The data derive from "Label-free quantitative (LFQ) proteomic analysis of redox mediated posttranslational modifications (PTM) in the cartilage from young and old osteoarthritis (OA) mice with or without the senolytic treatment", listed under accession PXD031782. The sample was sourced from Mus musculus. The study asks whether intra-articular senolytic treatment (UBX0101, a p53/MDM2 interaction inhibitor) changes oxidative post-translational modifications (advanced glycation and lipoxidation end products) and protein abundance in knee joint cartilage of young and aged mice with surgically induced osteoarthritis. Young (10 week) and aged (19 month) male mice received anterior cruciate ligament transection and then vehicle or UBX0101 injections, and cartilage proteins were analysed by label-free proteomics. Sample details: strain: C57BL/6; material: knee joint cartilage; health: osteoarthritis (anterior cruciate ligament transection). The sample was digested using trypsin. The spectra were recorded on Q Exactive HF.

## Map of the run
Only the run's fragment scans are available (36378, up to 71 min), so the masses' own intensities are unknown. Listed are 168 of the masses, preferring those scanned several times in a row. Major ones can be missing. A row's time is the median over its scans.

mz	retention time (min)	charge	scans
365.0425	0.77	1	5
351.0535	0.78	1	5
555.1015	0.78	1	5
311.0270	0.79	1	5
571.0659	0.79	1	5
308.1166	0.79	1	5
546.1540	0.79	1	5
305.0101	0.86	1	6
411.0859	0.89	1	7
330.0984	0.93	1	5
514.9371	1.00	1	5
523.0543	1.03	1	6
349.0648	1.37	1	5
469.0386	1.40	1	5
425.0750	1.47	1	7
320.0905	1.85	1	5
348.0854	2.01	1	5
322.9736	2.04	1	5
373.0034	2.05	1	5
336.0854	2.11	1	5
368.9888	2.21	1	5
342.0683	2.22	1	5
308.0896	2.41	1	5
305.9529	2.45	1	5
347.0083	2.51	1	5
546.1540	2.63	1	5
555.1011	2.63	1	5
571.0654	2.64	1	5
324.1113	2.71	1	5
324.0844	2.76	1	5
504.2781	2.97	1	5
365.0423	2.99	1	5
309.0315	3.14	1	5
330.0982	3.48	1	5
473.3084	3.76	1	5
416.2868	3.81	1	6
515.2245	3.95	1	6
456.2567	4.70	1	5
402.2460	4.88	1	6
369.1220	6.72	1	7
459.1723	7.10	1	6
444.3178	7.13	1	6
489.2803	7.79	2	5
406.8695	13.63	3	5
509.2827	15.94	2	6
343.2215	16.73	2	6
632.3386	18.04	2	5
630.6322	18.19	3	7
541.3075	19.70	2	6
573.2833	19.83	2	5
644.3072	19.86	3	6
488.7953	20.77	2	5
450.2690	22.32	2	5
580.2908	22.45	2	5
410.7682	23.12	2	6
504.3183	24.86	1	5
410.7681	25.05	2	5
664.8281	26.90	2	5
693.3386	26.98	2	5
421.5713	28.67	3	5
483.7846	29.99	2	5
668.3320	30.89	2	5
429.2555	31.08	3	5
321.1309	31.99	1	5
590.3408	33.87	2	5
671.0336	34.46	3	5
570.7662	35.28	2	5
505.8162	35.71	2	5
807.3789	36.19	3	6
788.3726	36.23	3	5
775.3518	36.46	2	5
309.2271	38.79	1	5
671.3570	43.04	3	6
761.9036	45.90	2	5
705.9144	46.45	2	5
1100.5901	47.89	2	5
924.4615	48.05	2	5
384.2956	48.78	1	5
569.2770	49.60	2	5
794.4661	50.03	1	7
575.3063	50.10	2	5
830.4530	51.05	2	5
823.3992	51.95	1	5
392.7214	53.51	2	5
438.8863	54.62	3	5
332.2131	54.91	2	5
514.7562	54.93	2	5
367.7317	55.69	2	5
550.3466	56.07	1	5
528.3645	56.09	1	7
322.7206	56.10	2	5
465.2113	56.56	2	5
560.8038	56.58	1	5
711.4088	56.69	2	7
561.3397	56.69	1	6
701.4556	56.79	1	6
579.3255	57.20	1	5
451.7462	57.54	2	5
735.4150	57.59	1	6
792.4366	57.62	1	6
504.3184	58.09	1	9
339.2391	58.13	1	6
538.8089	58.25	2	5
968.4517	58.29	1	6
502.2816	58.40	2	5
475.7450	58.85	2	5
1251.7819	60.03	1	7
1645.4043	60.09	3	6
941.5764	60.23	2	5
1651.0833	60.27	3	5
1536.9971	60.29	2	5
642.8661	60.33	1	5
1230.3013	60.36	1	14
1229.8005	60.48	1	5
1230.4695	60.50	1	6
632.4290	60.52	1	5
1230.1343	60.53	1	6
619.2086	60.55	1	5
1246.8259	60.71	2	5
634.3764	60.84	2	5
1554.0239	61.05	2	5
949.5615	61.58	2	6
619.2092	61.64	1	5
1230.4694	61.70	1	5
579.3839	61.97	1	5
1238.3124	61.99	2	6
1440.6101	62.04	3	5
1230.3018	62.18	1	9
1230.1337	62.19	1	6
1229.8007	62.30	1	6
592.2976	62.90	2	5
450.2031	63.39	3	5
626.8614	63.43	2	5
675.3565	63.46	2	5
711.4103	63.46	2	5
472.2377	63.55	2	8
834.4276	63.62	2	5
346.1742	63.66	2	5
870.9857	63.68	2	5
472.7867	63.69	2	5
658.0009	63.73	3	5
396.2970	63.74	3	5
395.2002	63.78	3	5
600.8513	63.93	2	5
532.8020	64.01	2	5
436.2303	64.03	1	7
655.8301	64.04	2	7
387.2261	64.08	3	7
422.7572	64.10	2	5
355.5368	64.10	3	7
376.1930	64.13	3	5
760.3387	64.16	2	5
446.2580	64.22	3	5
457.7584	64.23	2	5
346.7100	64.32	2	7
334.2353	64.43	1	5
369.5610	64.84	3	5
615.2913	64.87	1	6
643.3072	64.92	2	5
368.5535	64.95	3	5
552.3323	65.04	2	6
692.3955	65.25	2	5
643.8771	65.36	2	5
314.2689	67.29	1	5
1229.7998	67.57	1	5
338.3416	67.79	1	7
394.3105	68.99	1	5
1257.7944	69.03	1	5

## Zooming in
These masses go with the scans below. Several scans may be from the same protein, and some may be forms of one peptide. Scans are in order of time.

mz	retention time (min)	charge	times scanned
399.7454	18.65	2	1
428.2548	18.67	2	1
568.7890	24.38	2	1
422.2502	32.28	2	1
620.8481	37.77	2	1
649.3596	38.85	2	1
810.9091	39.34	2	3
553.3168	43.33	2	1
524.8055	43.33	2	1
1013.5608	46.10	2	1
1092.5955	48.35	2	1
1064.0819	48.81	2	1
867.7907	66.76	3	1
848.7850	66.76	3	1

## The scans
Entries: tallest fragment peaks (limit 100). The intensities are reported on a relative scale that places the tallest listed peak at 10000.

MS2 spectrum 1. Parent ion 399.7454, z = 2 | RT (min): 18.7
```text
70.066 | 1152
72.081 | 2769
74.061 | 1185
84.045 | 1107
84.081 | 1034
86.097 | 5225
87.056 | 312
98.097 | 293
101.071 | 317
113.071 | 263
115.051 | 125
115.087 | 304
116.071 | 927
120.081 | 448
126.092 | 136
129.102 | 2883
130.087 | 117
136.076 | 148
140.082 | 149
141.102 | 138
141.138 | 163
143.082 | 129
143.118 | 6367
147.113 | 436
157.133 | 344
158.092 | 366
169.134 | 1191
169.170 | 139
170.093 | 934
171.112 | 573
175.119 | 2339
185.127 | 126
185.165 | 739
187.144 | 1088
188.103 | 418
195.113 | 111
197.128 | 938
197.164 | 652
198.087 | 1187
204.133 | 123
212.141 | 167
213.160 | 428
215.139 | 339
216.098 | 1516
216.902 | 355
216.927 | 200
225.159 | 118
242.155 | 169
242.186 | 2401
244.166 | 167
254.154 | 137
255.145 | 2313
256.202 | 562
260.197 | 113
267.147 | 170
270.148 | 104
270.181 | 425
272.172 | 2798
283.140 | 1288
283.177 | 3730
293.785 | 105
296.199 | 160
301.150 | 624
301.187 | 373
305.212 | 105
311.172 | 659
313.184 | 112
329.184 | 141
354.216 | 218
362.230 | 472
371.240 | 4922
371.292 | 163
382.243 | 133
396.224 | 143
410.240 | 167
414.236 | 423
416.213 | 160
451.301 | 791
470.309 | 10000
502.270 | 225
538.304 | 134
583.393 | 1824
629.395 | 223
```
Putative peptide: GGTLVVPR (0.99)
Assignments:
m/z 470.31: y4
m/z 86.10: imm. L/I
m/z 371.24: y3
m/z 272.17: y2
m/z 72.08: imm. V
m/z 175.12: y1
m/z 255.15: y2-NH3
m/z 583.39: y5
m/z 216.10: b3
m/z 169.13: internal VP-CO
m/z 198.09: b3-H2O
m/z 74.06: imm. T
m/z 70.07: imm. P
m/z 187.14: internal TL-CO
m/z 197.13: internal VP
m/z 185.17: internal LV-CO
m/z 311.17: b4-H2O
m/z 362.23: y7-H2O²⁺
m/z 213.16: internal LV
m/z 188.10: a3
m/z 301.19: a4
m/z 158.09: y1-NH3
m/z 215.14: internal TL
m/z 87.06: a2
m/z 354.22: y3-NH3
m/z 410.24: b5-H2O
m/z 296.20: internal VVP
m/z 329.18: b4
m/z 115.05: b2

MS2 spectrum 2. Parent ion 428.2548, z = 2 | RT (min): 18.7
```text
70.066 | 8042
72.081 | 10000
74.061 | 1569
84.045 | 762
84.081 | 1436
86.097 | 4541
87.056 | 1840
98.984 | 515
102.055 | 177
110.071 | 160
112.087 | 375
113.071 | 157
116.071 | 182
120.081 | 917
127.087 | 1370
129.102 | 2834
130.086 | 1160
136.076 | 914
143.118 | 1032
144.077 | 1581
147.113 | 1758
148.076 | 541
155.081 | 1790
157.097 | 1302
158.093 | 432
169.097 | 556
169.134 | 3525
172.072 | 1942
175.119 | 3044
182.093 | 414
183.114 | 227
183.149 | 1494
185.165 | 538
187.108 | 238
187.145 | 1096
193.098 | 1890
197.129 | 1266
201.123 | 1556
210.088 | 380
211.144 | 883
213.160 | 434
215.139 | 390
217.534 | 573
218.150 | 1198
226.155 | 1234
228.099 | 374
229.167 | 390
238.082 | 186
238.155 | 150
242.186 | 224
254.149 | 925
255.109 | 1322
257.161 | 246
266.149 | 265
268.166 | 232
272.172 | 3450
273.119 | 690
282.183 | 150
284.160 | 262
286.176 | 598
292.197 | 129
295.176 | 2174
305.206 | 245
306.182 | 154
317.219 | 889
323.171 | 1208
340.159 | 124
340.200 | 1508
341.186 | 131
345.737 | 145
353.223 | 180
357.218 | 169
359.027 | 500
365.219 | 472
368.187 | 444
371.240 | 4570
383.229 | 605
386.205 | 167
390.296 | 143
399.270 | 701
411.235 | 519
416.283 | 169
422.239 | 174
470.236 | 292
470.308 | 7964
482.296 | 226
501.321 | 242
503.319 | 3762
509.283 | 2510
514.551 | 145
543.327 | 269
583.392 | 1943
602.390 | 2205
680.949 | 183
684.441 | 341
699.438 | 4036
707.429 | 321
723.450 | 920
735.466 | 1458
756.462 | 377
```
Compared with scan 1, the neutral mass is about 57.02 Da heavier. Shared peaks include scan 1's y1, y2, y3, y4 and y5. Moved by the same mass: that scan's b2 to 172.07, b3 to 273.12, b4 to 386.21.
Putative peptide: (cam)-GGTLVVPR (0.70)
Assignments:
m/z 72.08: imm. V
m/z 70.07: imm. P
m/z 470.31: y4
m/z 371.24: y3
m/z 86.10: imm. L/I
m/z 169.13: internal VP-CO
m/z 272.17: y2
m/z 175.12: y1
m/z 583.39: y5
m/z 172.07: b2
m/z 87.06: a1
m/z 144.08: a2
m/z 74.06: imm. T
m/z 255.11: b3-H2O
m/z 197.13: internal VP
m/z 187.15: internal TL-CO
m/z 723.45: y7-H2O
m/z 273.12: b3
m/z 185.17: internal LV-CO
m/z 213.16: internal LV
m/z 158.09: y1-NH3
m/z 215.14: internal TL
m/z 112.09: imm. R-NH3
m/z 684.44: y6
m/z 386.21: b4
m/z 292.20: y5²⁺

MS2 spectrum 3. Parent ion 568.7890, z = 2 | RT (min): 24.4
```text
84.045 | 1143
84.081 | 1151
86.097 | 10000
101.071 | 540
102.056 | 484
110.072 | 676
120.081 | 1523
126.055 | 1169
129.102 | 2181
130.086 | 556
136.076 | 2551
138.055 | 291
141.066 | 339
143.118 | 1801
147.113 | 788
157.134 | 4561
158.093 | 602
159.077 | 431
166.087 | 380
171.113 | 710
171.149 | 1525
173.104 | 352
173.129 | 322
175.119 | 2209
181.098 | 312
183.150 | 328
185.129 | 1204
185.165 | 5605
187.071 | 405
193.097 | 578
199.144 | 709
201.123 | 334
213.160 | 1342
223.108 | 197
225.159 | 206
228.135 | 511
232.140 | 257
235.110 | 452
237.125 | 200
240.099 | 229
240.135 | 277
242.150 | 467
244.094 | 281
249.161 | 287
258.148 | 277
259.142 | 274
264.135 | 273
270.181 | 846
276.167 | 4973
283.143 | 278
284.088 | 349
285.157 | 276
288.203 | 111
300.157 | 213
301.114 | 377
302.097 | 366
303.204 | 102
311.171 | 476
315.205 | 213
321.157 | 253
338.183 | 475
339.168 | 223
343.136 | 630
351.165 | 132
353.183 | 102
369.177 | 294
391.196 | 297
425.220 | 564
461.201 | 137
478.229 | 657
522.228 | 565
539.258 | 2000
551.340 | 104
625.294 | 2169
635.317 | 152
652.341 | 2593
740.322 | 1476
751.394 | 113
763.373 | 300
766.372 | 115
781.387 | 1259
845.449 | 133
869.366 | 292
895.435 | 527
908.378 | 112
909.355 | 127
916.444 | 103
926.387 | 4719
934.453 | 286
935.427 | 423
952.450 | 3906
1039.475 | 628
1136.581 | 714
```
Putative peptide: ALGNELNSYR (0.99)
Assignments:
m/z 86.10: imm. L/I
m/z 157.13: a2
m/z 952.45: y8
m/z 652.34: y5
m/z 136.08: imm. Y
m/z 175.12: y1
m/z 539.26: y4
m/z 143.12: internal LG-CO
m/z 781.39: y6
m/z 185.13: b2
m/z 84.05: imm. E-H2O
m/z 171.11: internal LG
m/z 478.23: internal LNSY
m/z 158.09: y1-NH3
m/z 522.23: y4-NH3
m/z 425.22: y3
m/z 895.44: y7
m/z 228.14: internal LN
m/z 102.06: imm. E
m/z 338.18: y2
m/z 242.15: b3
m/z 935.43: y8-NH3
m/z 301.11: internal GNE
m/z 763.37: y6-H2O
m/z 391.20: y6²⁺
m/z 244.09: internal NE
m/z 285.16: internal LGN
m/z 321.16: y2-NH3
m/z 339.17: b4-NH3
m/z 635.32: y5-NH3

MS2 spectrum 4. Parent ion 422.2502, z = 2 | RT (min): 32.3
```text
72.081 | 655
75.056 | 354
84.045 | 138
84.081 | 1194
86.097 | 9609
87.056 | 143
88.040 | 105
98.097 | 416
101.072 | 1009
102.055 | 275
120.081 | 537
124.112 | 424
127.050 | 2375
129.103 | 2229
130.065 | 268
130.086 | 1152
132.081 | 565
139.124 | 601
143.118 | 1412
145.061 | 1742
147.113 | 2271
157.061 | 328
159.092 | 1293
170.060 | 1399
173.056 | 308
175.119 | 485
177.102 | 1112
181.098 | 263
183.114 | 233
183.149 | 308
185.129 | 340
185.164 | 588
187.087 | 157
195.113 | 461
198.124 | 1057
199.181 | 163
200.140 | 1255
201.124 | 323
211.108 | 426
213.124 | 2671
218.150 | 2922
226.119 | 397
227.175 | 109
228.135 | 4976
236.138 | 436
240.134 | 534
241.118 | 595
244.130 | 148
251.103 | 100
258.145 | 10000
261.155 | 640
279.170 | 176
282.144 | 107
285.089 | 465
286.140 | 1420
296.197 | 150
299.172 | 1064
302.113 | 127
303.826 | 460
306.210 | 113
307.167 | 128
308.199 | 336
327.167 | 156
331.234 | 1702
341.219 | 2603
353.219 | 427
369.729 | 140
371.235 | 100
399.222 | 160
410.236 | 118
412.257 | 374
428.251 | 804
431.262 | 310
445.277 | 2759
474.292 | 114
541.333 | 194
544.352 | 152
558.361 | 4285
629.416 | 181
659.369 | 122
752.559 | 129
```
Putative peptide: (cam)-DLINLAK (0.85)
Assignments:
m/z 258.15: a2
m/z 86.10: imm. L/I
m/z 228.14: internal IN
m/z 558.36: y5
m/z 218.15: y2
m/z 445.28: y4
m/z 341.22: internal LIN
m/z 147.11: y1
m/z 129.10: y1-H2O
m/z 145.06: a1
m/z 331.23: y3
m/z 286.14: b2
m/z 200.14: y2-H2O
m/z 84.08: imm. K-NH3
m/z 130.09: y1-NH3
m/z 299.17: internal NLA
m/z 428.25: y4-NH3
m/z 412.26: internal INLA
m/z 185.13: internal LA
m/z 201.12: y2-NH3
m/z 173.06: b1
m/z 541.33: y5-NH3
m/z 199.18: internal LI-CO
m/z 399.22: b3
m/z 87.06: imm. N
m/z 227.18: internal LI
m/z 88.04: imm. D

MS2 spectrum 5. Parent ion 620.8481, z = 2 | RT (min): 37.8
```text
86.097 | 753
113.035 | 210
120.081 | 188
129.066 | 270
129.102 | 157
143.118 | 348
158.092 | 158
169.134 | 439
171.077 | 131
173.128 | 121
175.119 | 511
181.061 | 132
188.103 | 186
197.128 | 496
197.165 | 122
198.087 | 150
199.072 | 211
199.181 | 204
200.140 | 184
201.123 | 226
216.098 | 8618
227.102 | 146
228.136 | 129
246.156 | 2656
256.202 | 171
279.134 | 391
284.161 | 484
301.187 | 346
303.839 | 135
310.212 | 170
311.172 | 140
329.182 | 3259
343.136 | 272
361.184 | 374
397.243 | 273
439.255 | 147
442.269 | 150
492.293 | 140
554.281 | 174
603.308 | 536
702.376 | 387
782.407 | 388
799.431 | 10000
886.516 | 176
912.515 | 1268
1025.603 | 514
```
Putative peptide: TNIIPVIEDAR (0.90) / TNIIPVLEDAR (0.05)
I/L variants: identical fragment masses.
Assignments (top candidate):
m/z 799.43: y7
m/z 216.10: b2
m/z 329.18: b3
m/z 246.16: y2
m/z 912.52: y8
m/z 86.10: imm. L/I
m/z 603.31: y5
m/z 1025.60: y9
m/z 175.12: y1
m/z 197.13: internal PV
m/z 169.13: internal PV-CO
m/z 782.41: y7-NH3
m/z 702.38: y6
m/z 361.18: y3
m/z 301.19: a3
m/z 199.07: b2-NH3
m/z 188.10: a2
m/z 200.14: internal NI-CO
m/z 554.28: internal PVIED
m/z 310.21: internal IPV
m/z 158.09: y1-NH3
m/z 198.09: b2-H2O
m/z 442.27: b4
m/z 439.26: internal PVIE
m/z 311.17: b3-H2O
m/z 228.14: internal NI

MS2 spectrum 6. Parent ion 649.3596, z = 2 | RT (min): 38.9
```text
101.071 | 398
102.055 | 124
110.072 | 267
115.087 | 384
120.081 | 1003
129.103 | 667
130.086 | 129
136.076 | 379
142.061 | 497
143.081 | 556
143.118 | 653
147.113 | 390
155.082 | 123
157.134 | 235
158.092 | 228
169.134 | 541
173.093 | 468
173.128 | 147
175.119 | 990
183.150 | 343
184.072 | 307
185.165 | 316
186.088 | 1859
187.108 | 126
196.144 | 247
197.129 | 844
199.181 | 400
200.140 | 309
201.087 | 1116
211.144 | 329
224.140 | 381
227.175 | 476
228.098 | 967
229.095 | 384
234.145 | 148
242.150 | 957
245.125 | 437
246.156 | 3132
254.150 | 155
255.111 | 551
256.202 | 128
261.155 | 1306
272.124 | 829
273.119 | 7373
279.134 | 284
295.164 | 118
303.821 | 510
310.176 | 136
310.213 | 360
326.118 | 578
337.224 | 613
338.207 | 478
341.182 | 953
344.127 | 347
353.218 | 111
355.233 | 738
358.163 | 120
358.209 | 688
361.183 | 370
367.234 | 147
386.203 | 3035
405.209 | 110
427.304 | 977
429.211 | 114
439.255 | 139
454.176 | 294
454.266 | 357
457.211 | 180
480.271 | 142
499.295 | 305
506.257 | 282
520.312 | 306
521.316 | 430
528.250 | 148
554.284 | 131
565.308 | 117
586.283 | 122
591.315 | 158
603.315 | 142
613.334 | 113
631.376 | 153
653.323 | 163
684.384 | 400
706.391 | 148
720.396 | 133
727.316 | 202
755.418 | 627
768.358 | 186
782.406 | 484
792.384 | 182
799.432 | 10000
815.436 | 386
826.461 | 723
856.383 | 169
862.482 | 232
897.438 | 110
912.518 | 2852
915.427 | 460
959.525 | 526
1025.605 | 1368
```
Compared with scan 5, the neutral mass is about 57.02 Da heavier. Recurring here: scan 5's y1, y2, y3, y5, y7, y8 and y9. Shifted by that mass: scan 5's b2 to 273.12, b3 to 386.20, b4 to 499.30.
Putative peptide: (cam)-TNIIPVIEDAR (0.55) / (cam)-TNIIPVLEDAR (0.20)
I/L variants: identical fragment masses.
Assignments (top candidate):
m/z 799.43: y7
m/z 273.12: b2
m/z 246.16: y2
m/z 386.20: b3
m/z 912.52: y8
m/z 1025.61: y9
m/z 175.12: y1
m/z 197.13: internal PV
m/z 358.21: a3
m/z 255.11: b2-H2O
m/z 169.13: internal PV-CO
m/z 782.41: y7-NH3
m/z 227.18: internal II
m/z 245.13: a2
m/z 199.18: internal II-CO
m/z 361.18: y3
m/z 310.21: internal IPV
m/z 183.15: internal IP-CO
m/z 211.14: internal IP
m/z 499.30: b4
m/z 158.09: y1-NH3
m/z 603.32: y5
m/z 439.26: internal PVIE
m/z 554.28: internal PVIED
m/z 102.06: imm. E
m/z 586.28: y5-NH3
m/z 358.16: internal IED

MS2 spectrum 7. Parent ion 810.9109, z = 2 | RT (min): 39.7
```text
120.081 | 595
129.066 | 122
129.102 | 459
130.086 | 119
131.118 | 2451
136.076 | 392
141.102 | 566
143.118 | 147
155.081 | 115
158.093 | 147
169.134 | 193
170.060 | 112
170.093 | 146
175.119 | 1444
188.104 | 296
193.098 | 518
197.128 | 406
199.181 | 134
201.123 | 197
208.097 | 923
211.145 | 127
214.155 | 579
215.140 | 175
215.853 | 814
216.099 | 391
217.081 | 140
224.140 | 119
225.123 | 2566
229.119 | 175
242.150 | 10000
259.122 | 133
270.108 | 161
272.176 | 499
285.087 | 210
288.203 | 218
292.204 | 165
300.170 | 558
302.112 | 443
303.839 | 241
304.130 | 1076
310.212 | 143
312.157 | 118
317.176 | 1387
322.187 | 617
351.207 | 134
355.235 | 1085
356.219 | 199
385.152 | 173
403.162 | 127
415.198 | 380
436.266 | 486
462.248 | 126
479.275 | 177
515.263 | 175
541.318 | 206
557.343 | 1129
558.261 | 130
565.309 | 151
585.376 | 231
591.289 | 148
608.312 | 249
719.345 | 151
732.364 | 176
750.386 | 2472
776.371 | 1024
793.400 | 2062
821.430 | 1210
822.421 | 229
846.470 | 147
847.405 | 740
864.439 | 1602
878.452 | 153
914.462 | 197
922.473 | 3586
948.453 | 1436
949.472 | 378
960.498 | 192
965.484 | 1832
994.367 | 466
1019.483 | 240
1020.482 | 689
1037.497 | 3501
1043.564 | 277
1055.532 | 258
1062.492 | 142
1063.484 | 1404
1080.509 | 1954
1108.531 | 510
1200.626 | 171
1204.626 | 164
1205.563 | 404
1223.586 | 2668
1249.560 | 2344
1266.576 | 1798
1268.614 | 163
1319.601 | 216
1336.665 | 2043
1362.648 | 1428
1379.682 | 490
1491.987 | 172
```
Putative peptide: LQIWDTAGEERFR (0.99)
Assignments:
m/z 242.15: b2
m/z 225.12: b2-NH3
m/z 1249.56: y10-NH3
m/z 793.40: y6
m/z 1080.51: y9
m/z 965.48: y8
m/z 1266.58: y10
m/z 864.44: y7
m/z 175.12: y1
m/z 948.45: y8-NH3
m/z 1362.65: y11-NH3
m/z 1063.48: y9-NH3
m/z 355.24: b3
m/z 776.37: y6-NH3
m/z 847.41: y7-NH3
m/z 322.19: y2
m/z 120.08: imm. F
m/z 214.16: a2
m/z 300.17: internal IW
m/z 272.18: internal IW-CO
m/z 1379.68: y11
m/z 302.11: internal WD
m/z 415.20: internal IWD
m/z 541.32: b4
m/z 385.15: internal WDT-H2O
m/z 719.35: y5-NH3
m/z 158.09: y1-NH3
m/z 1062.49: y9-H2O
m/z 217.08: internal DT
m/z 403.16: internal WDT
m/z 129.07: internal AG
m/z 224.14: b2-H2O

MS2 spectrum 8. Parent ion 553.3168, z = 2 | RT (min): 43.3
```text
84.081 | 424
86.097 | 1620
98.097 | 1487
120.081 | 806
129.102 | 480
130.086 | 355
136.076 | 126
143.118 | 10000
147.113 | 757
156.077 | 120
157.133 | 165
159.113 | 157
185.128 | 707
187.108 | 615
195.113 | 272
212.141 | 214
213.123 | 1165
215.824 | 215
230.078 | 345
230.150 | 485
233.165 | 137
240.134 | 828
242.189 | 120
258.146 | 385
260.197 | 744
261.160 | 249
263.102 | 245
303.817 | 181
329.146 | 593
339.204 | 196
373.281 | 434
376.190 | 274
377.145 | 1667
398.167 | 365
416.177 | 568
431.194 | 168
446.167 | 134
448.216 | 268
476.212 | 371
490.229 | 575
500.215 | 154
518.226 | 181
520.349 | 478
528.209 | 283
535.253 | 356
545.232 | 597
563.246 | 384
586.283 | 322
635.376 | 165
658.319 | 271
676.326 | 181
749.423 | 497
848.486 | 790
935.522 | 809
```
Putative peptide: (cam)-ISVNDFIIK (0.90)
Assignments:
m/z 143.12: a1
m/z 377.15: internal NDF
m/z 86.10: imm. L/I
m/z 240.13: b2-H2O
m/z 935.52: y8
m/z 120.08: imm. F
m/z 848.49: y7
m/z 147.11: y1
m/z 260.20: y2
m/z 187.11: internal SV
m/z 329.15: internal VND
m/z 490.23: internal NDFI
m/z 416.18: internal SVND
m/z 749.42: y6
m/z 230.15: a2
m/z 129.10: y1-H2O
m/z 520.35: y4
m/z 373.28: y3
m/z 84.08: imm. K-NH3
m/z 258.15: b2
m/z 476.21: internal VNDF
m/z 130.09: y1-NH3
m/z 230.08: internal ND
m/z 586.28: b5
m/z 376.19: internal DFI
m/z 261.16: internal FI
m/z 263.10: internal DF
m/z 339.20: b3-H2O
m/z 635.38: y5
m/z 159.11: internal SV-CO
m/z 233.17: internal FI-CO
m/z 242.19: y2-H2O

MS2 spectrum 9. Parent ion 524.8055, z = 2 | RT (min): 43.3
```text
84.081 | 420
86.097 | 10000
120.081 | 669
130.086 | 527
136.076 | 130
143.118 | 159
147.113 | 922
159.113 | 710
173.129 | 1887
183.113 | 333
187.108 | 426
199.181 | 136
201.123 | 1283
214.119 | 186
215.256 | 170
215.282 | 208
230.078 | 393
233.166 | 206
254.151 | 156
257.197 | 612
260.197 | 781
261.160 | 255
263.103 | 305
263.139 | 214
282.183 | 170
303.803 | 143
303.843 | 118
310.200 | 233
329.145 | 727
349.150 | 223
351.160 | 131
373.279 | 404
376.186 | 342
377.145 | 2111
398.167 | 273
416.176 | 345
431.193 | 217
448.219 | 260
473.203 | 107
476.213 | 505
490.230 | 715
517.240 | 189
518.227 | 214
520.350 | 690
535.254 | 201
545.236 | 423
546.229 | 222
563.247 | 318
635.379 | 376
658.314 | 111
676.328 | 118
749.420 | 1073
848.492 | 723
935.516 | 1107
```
Relative to scan 8, this peptide measures about 57.02 Da lighter. Recurring here: that scan's y1, y2, y3, y4, y5, y6, y7 and y8. Moved by the same mass: that scan's b2 to 201.12.
Putative peptide: ISVNDFIIK (0.99)
Assignments:
m/z 86.10: imm. L/I
m/z 377.15: internal NDF
m/z 173.13: a2
m/z 201.12: b2
m/z 935.52: y8
m/z 749.42: y6
m/z 147.11: y1
m/z 260.20: y2
m/z 329.15: internal VND
m/z 848.49: y7
m/z 490.23: internal NDFI
m/z 159.11: internal SV-CO
m/z 520.35: y4
m/z 120.08: imm. F
m/z 130.09: y1-NH3
m/z 476.21: internal VNDF
m/z 187.11: internal SV
m/z 84.08: imm. K-NH3
m/z 373.28: y3
m/z 230.08: internal ND
m/z 635.38: y5
m/z 416.18: internal SVND
m/z 376.19: internal DFI
m/z 183.11: b2-H2O
m/z 263.10: internal DF
m/z 261.16: internal FI
m/z 233.17: internal FI-CO
m/z 214.12: internal VN
m/z 282.18: b3-H2O
m/z 676.33: b6
m/z 658.31: b6-H2O

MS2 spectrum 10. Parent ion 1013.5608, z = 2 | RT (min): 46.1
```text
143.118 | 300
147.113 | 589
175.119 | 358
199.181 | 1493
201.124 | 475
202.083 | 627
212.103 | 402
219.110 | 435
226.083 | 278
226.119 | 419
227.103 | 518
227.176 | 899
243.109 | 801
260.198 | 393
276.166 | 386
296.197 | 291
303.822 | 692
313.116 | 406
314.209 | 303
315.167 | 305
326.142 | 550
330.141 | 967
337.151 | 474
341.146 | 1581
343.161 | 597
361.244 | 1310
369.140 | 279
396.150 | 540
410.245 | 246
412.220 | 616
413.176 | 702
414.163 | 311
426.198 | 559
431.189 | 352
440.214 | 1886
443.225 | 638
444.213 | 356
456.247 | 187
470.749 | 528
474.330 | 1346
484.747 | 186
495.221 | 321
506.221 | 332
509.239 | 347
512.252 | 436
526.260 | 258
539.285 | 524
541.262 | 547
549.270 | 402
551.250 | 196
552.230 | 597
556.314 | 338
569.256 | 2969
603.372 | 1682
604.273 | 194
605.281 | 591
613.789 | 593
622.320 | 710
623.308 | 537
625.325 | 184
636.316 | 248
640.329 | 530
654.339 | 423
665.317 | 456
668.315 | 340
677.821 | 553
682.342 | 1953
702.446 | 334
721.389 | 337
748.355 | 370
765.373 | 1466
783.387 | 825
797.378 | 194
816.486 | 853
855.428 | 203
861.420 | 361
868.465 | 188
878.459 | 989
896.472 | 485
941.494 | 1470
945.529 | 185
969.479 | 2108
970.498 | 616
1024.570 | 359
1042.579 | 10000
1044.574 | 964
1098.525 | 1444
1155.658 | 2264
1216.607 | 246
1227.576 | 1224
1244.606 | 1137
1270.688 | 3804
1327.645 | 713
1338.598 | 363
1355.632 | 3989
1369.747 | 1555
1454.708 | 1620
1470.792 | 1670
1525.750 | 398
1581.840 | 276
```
Putative peptide: ILSNQTVDIPENVEITLK (0.99)
Assignments:
m/z 1042.58: y9
m/z 1270.69: y11
m/z 569.26: internal PENVE
m/z 1155.66: y10
m/z 682.34: internal PENVEI
m/z 440.21: internal PENV
m/z 603.37: y5
m/z 1470.79: y13
m/z 341.15: internal PEN
m/z 1369.75: y12
m/z 199.18: a2
m/z 474.33: y4
m/z 361.24: y3
m/z 330.14: internal SNQ
m/z 227.18: b2
m/z 816.49: y7
m/z 443.23: internal LSNQ
m/z 343.16: internal ENV
m/z 147.11: y1
m/z 640.33: b6-NH3
m/z 539.29: b5-NH3
m/z 260.20: y2
m/z 1024.57: y9-H2O
m/z 444.21: internal QTVD
m/z 431.19: internal SNQT
m/z 556.31: b5
m/z 702.45: y6
m/z 315.17: internal LSN
m/z 314.21: b3
m/z 296.20: b3-H2O
m/z 1581.84: y14-NH3
m/z 410.25: b4-H2O
m/z 456.25: internal NVEI
m/z 945.53: y8

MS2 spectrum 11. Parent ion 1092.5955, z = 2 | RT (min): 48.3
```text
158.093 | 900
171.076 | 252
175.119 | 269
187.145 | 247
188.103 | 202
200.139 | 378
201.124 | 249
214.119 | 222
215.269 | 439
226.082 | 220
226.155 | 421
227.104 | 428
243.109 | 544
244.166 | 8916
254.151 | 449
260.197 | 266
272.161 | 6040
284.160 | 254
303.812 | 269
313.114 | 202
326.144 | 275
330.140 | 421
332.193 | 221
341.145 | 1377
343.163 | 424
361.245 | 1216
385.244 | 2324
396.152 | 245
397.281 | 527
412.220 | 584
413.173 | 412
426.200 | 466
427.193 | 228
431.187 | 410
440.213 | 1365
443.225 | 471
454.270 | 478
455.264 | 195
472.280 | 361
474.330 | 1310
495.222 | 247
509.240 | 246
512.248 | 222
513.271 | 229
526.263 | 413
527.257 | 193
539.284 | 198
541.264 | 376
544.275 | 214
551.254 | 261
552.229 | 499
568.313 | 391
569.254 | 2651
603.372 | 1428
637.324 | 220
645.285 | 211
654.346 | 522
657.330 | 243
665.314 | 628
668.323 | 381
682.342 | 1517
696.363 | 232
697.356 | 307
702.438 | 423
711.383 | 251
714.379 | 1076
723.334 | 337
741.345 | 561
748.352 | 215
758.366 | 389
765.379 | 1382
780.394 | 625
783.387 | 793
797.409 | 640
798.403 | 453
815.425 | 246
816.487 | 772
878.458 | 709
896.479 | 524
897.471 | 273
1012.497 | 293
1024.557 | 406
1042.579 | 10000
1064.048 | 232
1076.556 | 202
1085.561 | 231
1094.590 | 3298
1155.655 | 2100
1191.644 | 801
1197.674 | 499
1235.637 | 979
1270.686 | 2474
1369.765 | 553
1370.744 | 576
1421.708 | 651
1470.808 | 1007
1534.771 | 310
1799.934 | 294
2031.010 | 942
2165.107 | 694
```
Compared with scan 10, this peptide measures about 158.07 Da heavier. The peaks in common include scan 10's y5, y6, y7, y9, y10, y11, y12 and y13. Shifted by that mass: that scan's b2 to 385.24 (b3 here), b3 to 472.28 (b4 here), b5 to 714.38 (b6 here).
Putative peptide: (cam)-TILSNQTVDIPENVEITLK (0.65)
Assignments:
m/z 1042.58: y9
m/z 244.17: a2
m/z 272.16: b2
m/z 569.25: internal PENVE
m/z 1270.69: y11
m/z 385.24: b3
m/z 1155.66: y10
m/z 682.34: internal PENVEI
m/z 603.37: y5
m/z 341.15: internal PEN
m/z 440.21: internal PENV
m/z 474.33: y4
m/z 361.25: y3
m/z 714.38: b6
m/z 1470.81: y13
m/z 816.49: y7
m/z 797.41: b7-H2O
m/z 1369.77: y12
m/z 243.11: internal NQ
m/z 896.48: b8-H2O
m/z 454.27: b4-H2O
m/z 443.23: internal LSNQ
m/z 798.40: b7-NH3
m/z 254.15: b2-H2O
m/z 227.10: internal PE
m/z 343.16: internal ENV
m/z 702.44: y6
m/z 330.14: internal SNQ
m/z 431.19: internal SNQT
m/z 1024.56: y9-H2O
m/z 568.31: b5-H2O
m/z 472.28: b4
m/z 697.36: b6-NH3
m/z 1799.93: y16
m/z 1012.50: b9-NH3
m/z 897.47: b8-NH3
m/z 260.20: y2
m/z 201.12: internal LS
m/z 815.43: b7
m/z 696.36: b6-H2O
m/z 214.12: internal NV

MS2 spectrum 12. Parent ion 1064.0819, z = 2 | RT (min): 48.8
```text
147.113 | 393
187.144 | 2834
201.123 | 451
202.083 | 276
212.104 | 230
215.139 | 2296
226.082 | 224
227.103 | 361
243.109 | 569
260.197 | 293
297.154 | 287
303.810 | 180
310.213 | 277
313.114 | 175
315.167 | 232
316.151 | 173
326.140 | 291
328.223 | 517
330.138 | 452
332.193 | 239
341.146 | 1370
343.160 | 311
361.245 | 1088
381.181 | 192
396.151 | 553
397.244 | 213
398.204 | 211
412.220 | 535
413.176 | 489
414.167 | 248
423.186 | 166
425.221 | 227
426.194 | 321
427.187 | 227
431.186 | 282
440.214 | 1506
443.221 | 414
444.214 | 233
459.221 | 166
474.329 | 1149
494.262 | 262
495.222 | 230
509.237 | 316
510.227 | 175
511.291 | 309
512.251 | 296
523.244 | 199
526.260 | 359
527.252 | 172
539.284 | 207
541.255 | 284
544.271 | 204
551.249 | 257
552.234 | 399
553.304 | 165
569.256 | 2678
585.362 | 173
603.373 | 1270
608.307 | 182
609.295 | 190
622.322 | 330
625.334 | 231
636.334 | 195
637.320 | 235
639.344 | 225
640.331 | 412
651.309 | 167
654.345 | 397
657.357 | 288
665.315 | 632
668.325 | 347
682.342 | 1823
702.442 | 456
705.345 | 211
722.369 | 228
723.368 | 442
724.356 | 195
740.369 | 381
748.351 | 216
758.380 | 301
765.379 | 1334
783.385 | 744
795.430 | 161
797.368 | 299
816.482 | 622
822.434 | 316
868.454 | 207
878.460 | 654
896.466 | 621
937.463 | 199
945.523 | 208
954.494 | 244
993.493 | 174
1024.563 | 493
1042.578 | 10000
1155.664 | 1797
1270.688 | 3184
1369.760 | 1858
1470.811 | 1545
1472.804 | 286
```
Compared with scan 10, this peptide measures about 101.04 Da heavier. Shared peaks include that scan's y6, y7, y8, y9, y10, y11, y12 and y13. Shifted by that mass: that scan's b2 to 328.22 (b3 here), b5 to 657.36 (b6 here).
Putative peptide: TILSNQTVDIPENVEITLK (0.99)
Assignments:
m/z 1042.58: y9
m/z 1270.69: y11
m/z 187.14: a2
m/z 569.26: internal PENVE
m/z 215.14: b2
m/z 1369.76: y12
m/z 682.34: internal PENVEI
m/z 1155.66: y10
m/z 1470.81: y13
m/z 440.21: internal PENV
m/z 341.15: internal PEN
m/z 603.37: y5
m/z 474.33: y4
m/z 361.25: y3
m/z 816.48: y7
m/z 243.11: internal NQ
m/z 328.22: b3
m/z 1024.56: y9-H2O
m/z 702.44: y6
m/z 330.14: internal SNQ
m/z 201.12: internal LS
m/z 640.33: b6-NH3
m/z 147.11: y1
m/z 227.10: internal PE
m/z 343.16: internal ENV
m/z 511.29: b5-H2O
m/z 260.20: y2
m/z 657.36: b6
m/z 297.15: internal LSN-H2O
m/z 431.19: internal SNQT
m/z 310.21: b3-H2O
m/z 202.08: internal SN
m/z 954.49: b9-H2O
m/z 315.17: internal LSN
m/z 639.34: b6-H2O
m/z 397.24: b4-H2O
m/z 945.52: y8
m/z 585.36: y5-H2O
m/z 316.15: internal TVD

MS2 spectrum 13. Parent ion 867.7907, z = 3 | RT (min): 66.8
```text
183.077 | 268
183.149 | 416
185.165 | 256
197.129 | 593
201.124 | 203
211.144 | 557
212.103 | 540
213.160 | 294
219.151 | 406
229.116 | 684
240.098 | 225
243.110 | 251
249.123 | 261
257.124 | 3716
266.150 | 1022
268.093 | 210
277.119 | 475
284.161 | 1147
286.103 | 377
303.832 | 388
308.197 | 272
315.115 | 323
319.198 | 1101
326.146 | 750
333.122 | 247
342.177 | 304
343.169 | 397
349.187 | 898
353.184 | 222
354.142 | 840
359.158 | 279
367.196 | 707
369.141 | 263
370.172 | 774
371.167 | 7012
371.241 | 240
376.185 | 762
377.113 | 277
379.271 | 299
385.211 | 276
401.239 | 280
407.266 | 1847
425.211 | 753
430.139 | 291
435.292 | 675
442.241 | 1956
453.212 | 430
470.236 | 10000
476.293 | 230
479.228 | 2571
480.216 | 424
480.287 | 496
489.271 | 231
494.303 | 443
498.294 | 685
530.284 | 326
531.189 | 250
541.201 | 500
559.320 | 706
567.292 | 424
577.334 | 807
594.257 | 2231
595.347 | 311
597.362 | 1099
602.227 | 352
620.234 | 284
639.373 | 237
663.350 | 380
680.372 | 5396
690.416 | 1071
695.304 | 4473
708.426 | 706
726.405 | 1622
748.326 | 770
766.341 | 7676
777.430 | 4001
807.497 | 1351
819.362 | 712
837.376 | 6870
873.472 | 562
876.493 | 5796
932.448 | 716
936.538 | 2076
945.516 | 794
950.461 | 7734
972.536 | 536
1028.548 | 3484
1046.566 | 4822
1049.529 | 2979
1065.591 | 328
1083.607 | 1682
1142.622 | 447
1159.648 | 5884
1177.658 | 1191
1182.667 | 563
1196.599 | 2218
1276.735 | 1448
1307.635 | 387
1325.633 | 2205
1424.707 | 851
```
Putative peptide: (cam)-AQNVPLPVSTLVEFVIAATDC(cam)TAK (0.75)
Assignments:
m/z 470.24: b4
m/z 950.46: y9
m/z 766.34: y7
m/z 371.17: b3
m/z 837.38: y8
m/z 1159.65: b11-H2O
m/z 876.49: b8
m/z 680.37: b6
m/z 1046.57: b10-H2O
m/z 695.30: y6
m/z 777.43: b7
m/z 257.12: b2
m/z 1049.53: y10
m/z 479.23: y4
m/z 594.26: y5
m/z 1196.60: y11
m/z 1325.63: y12
m/z 442.24: a4
m/z 407.27: internal VPLP
m/z 1276.74: b12
m/z 1177.66: b11
m/z 284.16: internal PVS
m/z 319.20: y3
m/z 597.36: internal PVSTLV
m/z 266.15: internal PVS-H2O
m/z 1424.71: y13
m/z 354.14: b3-NH3
m/z 945.52: b9-H2O
m/z 748.33: y7-H2O
m/z 376.19: internal VEF
m/z 932.45: y9-H2O
m/z 819.36: y8-H2O
m/z 498.29: internal PVSTL
m/z 229.12: internal VE
m/z 197.13: internal VP
m/z 211.14: internal PL
m/z 277.12: internal EF
m/z 453.21: b4-NH3
m/z 567.29: b5
m/z 183.15: internal PL-CO
m/z 343.17: a3
m/z 1307.64: y12-H2O
m/z 663.35: b6-NH3
m/z 315.12: internal C(cam)TA-H2O
m/z 595.35: internal PLPVST
m/z 342.18: internal QNV
m/z 213.16: internal LV
m/z 401.24: internal VSTL
m/z 359.16: internal AATD
m/z 377.11: internal TDC(cam)
m/z 385.21: internal PVST
m/z 308.20: internal PLP
m/z 249.12: internal EF-CO
m/z 185.17: internal LV-CO
m/z 243.11: internal QN
m/z 333.12: internal C(cam)TA
m/z 489.27: internal LVEF
m/z 240.10: b2-NH3
m/z 201.12: y2-NH3

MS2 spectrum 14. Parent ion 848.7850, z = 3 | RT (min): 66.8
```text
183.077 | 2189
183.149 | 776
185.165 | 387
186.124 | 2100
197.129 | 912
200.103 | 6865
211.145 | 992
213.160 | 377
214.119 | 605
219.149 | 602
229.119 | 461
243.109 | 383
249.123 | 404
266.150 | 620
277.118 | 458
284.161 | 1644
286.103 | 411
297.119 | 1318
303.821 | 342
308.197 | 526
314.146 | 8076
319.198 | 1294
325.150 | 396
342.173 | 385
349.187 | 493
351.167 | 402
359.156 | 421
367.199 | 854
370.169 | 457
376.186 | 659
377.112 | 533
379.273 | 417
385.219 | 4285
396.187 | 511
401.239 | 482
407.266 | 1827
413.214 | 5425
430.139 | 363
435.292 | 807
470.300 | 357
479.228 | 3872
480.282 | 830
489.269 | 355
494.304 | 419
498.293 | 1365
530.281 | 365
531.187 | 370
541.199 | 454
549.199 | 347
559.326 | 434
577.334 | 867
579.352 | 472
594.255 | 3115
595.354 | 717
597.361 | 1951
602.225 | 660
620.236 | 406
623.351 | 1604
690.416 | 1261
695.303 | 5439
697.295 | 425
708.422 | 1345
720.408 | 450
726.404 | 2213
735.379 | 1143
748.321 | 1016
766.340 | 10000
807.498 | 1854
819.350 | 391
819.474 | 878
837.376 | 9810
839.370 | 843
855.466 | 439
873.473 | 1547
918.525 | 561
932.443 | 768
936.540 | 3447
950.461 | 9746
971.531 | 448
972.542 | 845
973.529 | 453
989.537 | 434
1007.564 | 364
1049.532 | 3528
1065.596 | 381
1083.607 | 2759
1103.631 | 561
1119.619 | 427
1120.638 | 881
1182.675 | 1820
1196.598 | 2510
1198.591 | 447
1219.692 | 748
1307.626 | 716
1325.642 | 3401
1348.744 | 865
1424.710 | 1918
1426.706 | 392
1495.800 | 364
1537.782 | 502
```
Putative peptide: AQNVPLPVSTLVEFVIAATDC(cam)TAK (0.99)
Assignments:
m/z 766.34: y7
m/z 837.38: y8
m/z 950.46: y9
m/z 314.15: b3
m/z 200.10: b2
m/z 695.30: y6
m/z 413.21: b4
m/z 385.22: a4
m/z 479.23: y4
m/z 1049.53: y10
m/z 1325.64: y12
m/z 594.26: y5
m/z 1196.60: y11
m/z 183.08: b2-NH3
m/z 186.12: internal NV-CO
m/z 597.36: internal PVSTLV
m/z 1424.71: y13
m/z 407.27: internal VPLP
m/z 284.16: internal PVS
m/z 623.35: b6
m/z 498.29: internal PVSTL
m/z 297.12: b3-NH3
m/z 319.20: y3
m/z 211.15: internal PL
m/z 197.13: internal VP
m/z 1120.64: b11
m/z 819.47: b8
m/z 1348.74: b13
m/z 183.15: internal PL-CO
m/z 932.44: y9-H2O
m/z 595.35: a6
m/z 1307.63: y12-H2O
m/z 376.19: internal VEF
m/z 266.15: internal PVS-H2O
m/z 214.12: internal NV
m/z 377.11: internal TDC(cam)
m/z 308.20: internal PLP
m/z 396.19: b4-NH3
m/z 1537.78: y14
m/z 401.24: internal VSTL
m/z 229.12: internal VE
m/z 277.12: internal EF
m/z 720.41: b7
m/z 989.54: b10-H2O
m/z 359.16: internal AATD
m/z 249.12: internal EF-CO
m/z 185.17: internal LV-CO
m/z 243.11: internal QN
m/z 213.16: internal LV
m/z 489.27: internal LVEF

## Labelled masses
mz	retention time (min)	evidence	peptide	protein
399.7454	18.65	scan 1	GGTLVVPR	Clec3a
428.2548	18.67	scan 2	(cam)-GGTLVVPR (uncertain)	Clec3a, if the peptide is right
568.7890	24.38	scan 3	ALGNELNSYR	Angptl7
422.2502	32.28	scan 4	(cam)-DLINLAK	Fbl
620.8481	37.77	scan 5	TNIIPVIEDAR	Fbl (or a close relative)
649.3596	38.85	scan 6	(cam)-TNIIPVIEDAR (uncertain)	Fbl (or a close relative), if the peptide is right
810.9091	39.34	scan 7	LQIWDTAGEERFR	Rab1a (or a close relative)
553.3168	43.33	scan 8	(cam)-ISVNDFIIK	Dlat
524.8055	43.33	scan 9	ISVNDFIIK	Dlat
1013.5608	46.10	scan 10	ILSNQTVDIPENVEITLK	Rpl9
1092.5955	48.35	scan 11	(cam)-TILSNQTVDIPENVEITLK (uncertain)	Rpl9, if the peptide is right
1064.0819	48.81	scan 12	TILSNQTVDIPENVEITLK	Rpl9
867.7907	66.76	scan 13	(cam)-AQNVPLPVSTLVEFVIAATDC(cam)TAK (uncertain)	Ahsg, if the peptide is right
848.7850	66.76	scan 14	AQNVPLPVSTLVEFVIAATDC(cam)TAK	Ahsg

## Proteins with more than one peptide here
- Scans 4 and 5: 2 peptides of rRNA 2'-O-methyltransferase fibrillarin (Fbl, P35550). These scans cover residues 205-211 and 214-224 of its 327 residues. 1 of the peptides could also come from a close relative. Scan 6 may belong here too.
- Scans 10 and 12: 2 peptides of Large ribosomal subunit protein uL6 (Rpl9, P51410). These scans cover residues 3-21 of its 192 residues. Scan 11 may belong here too.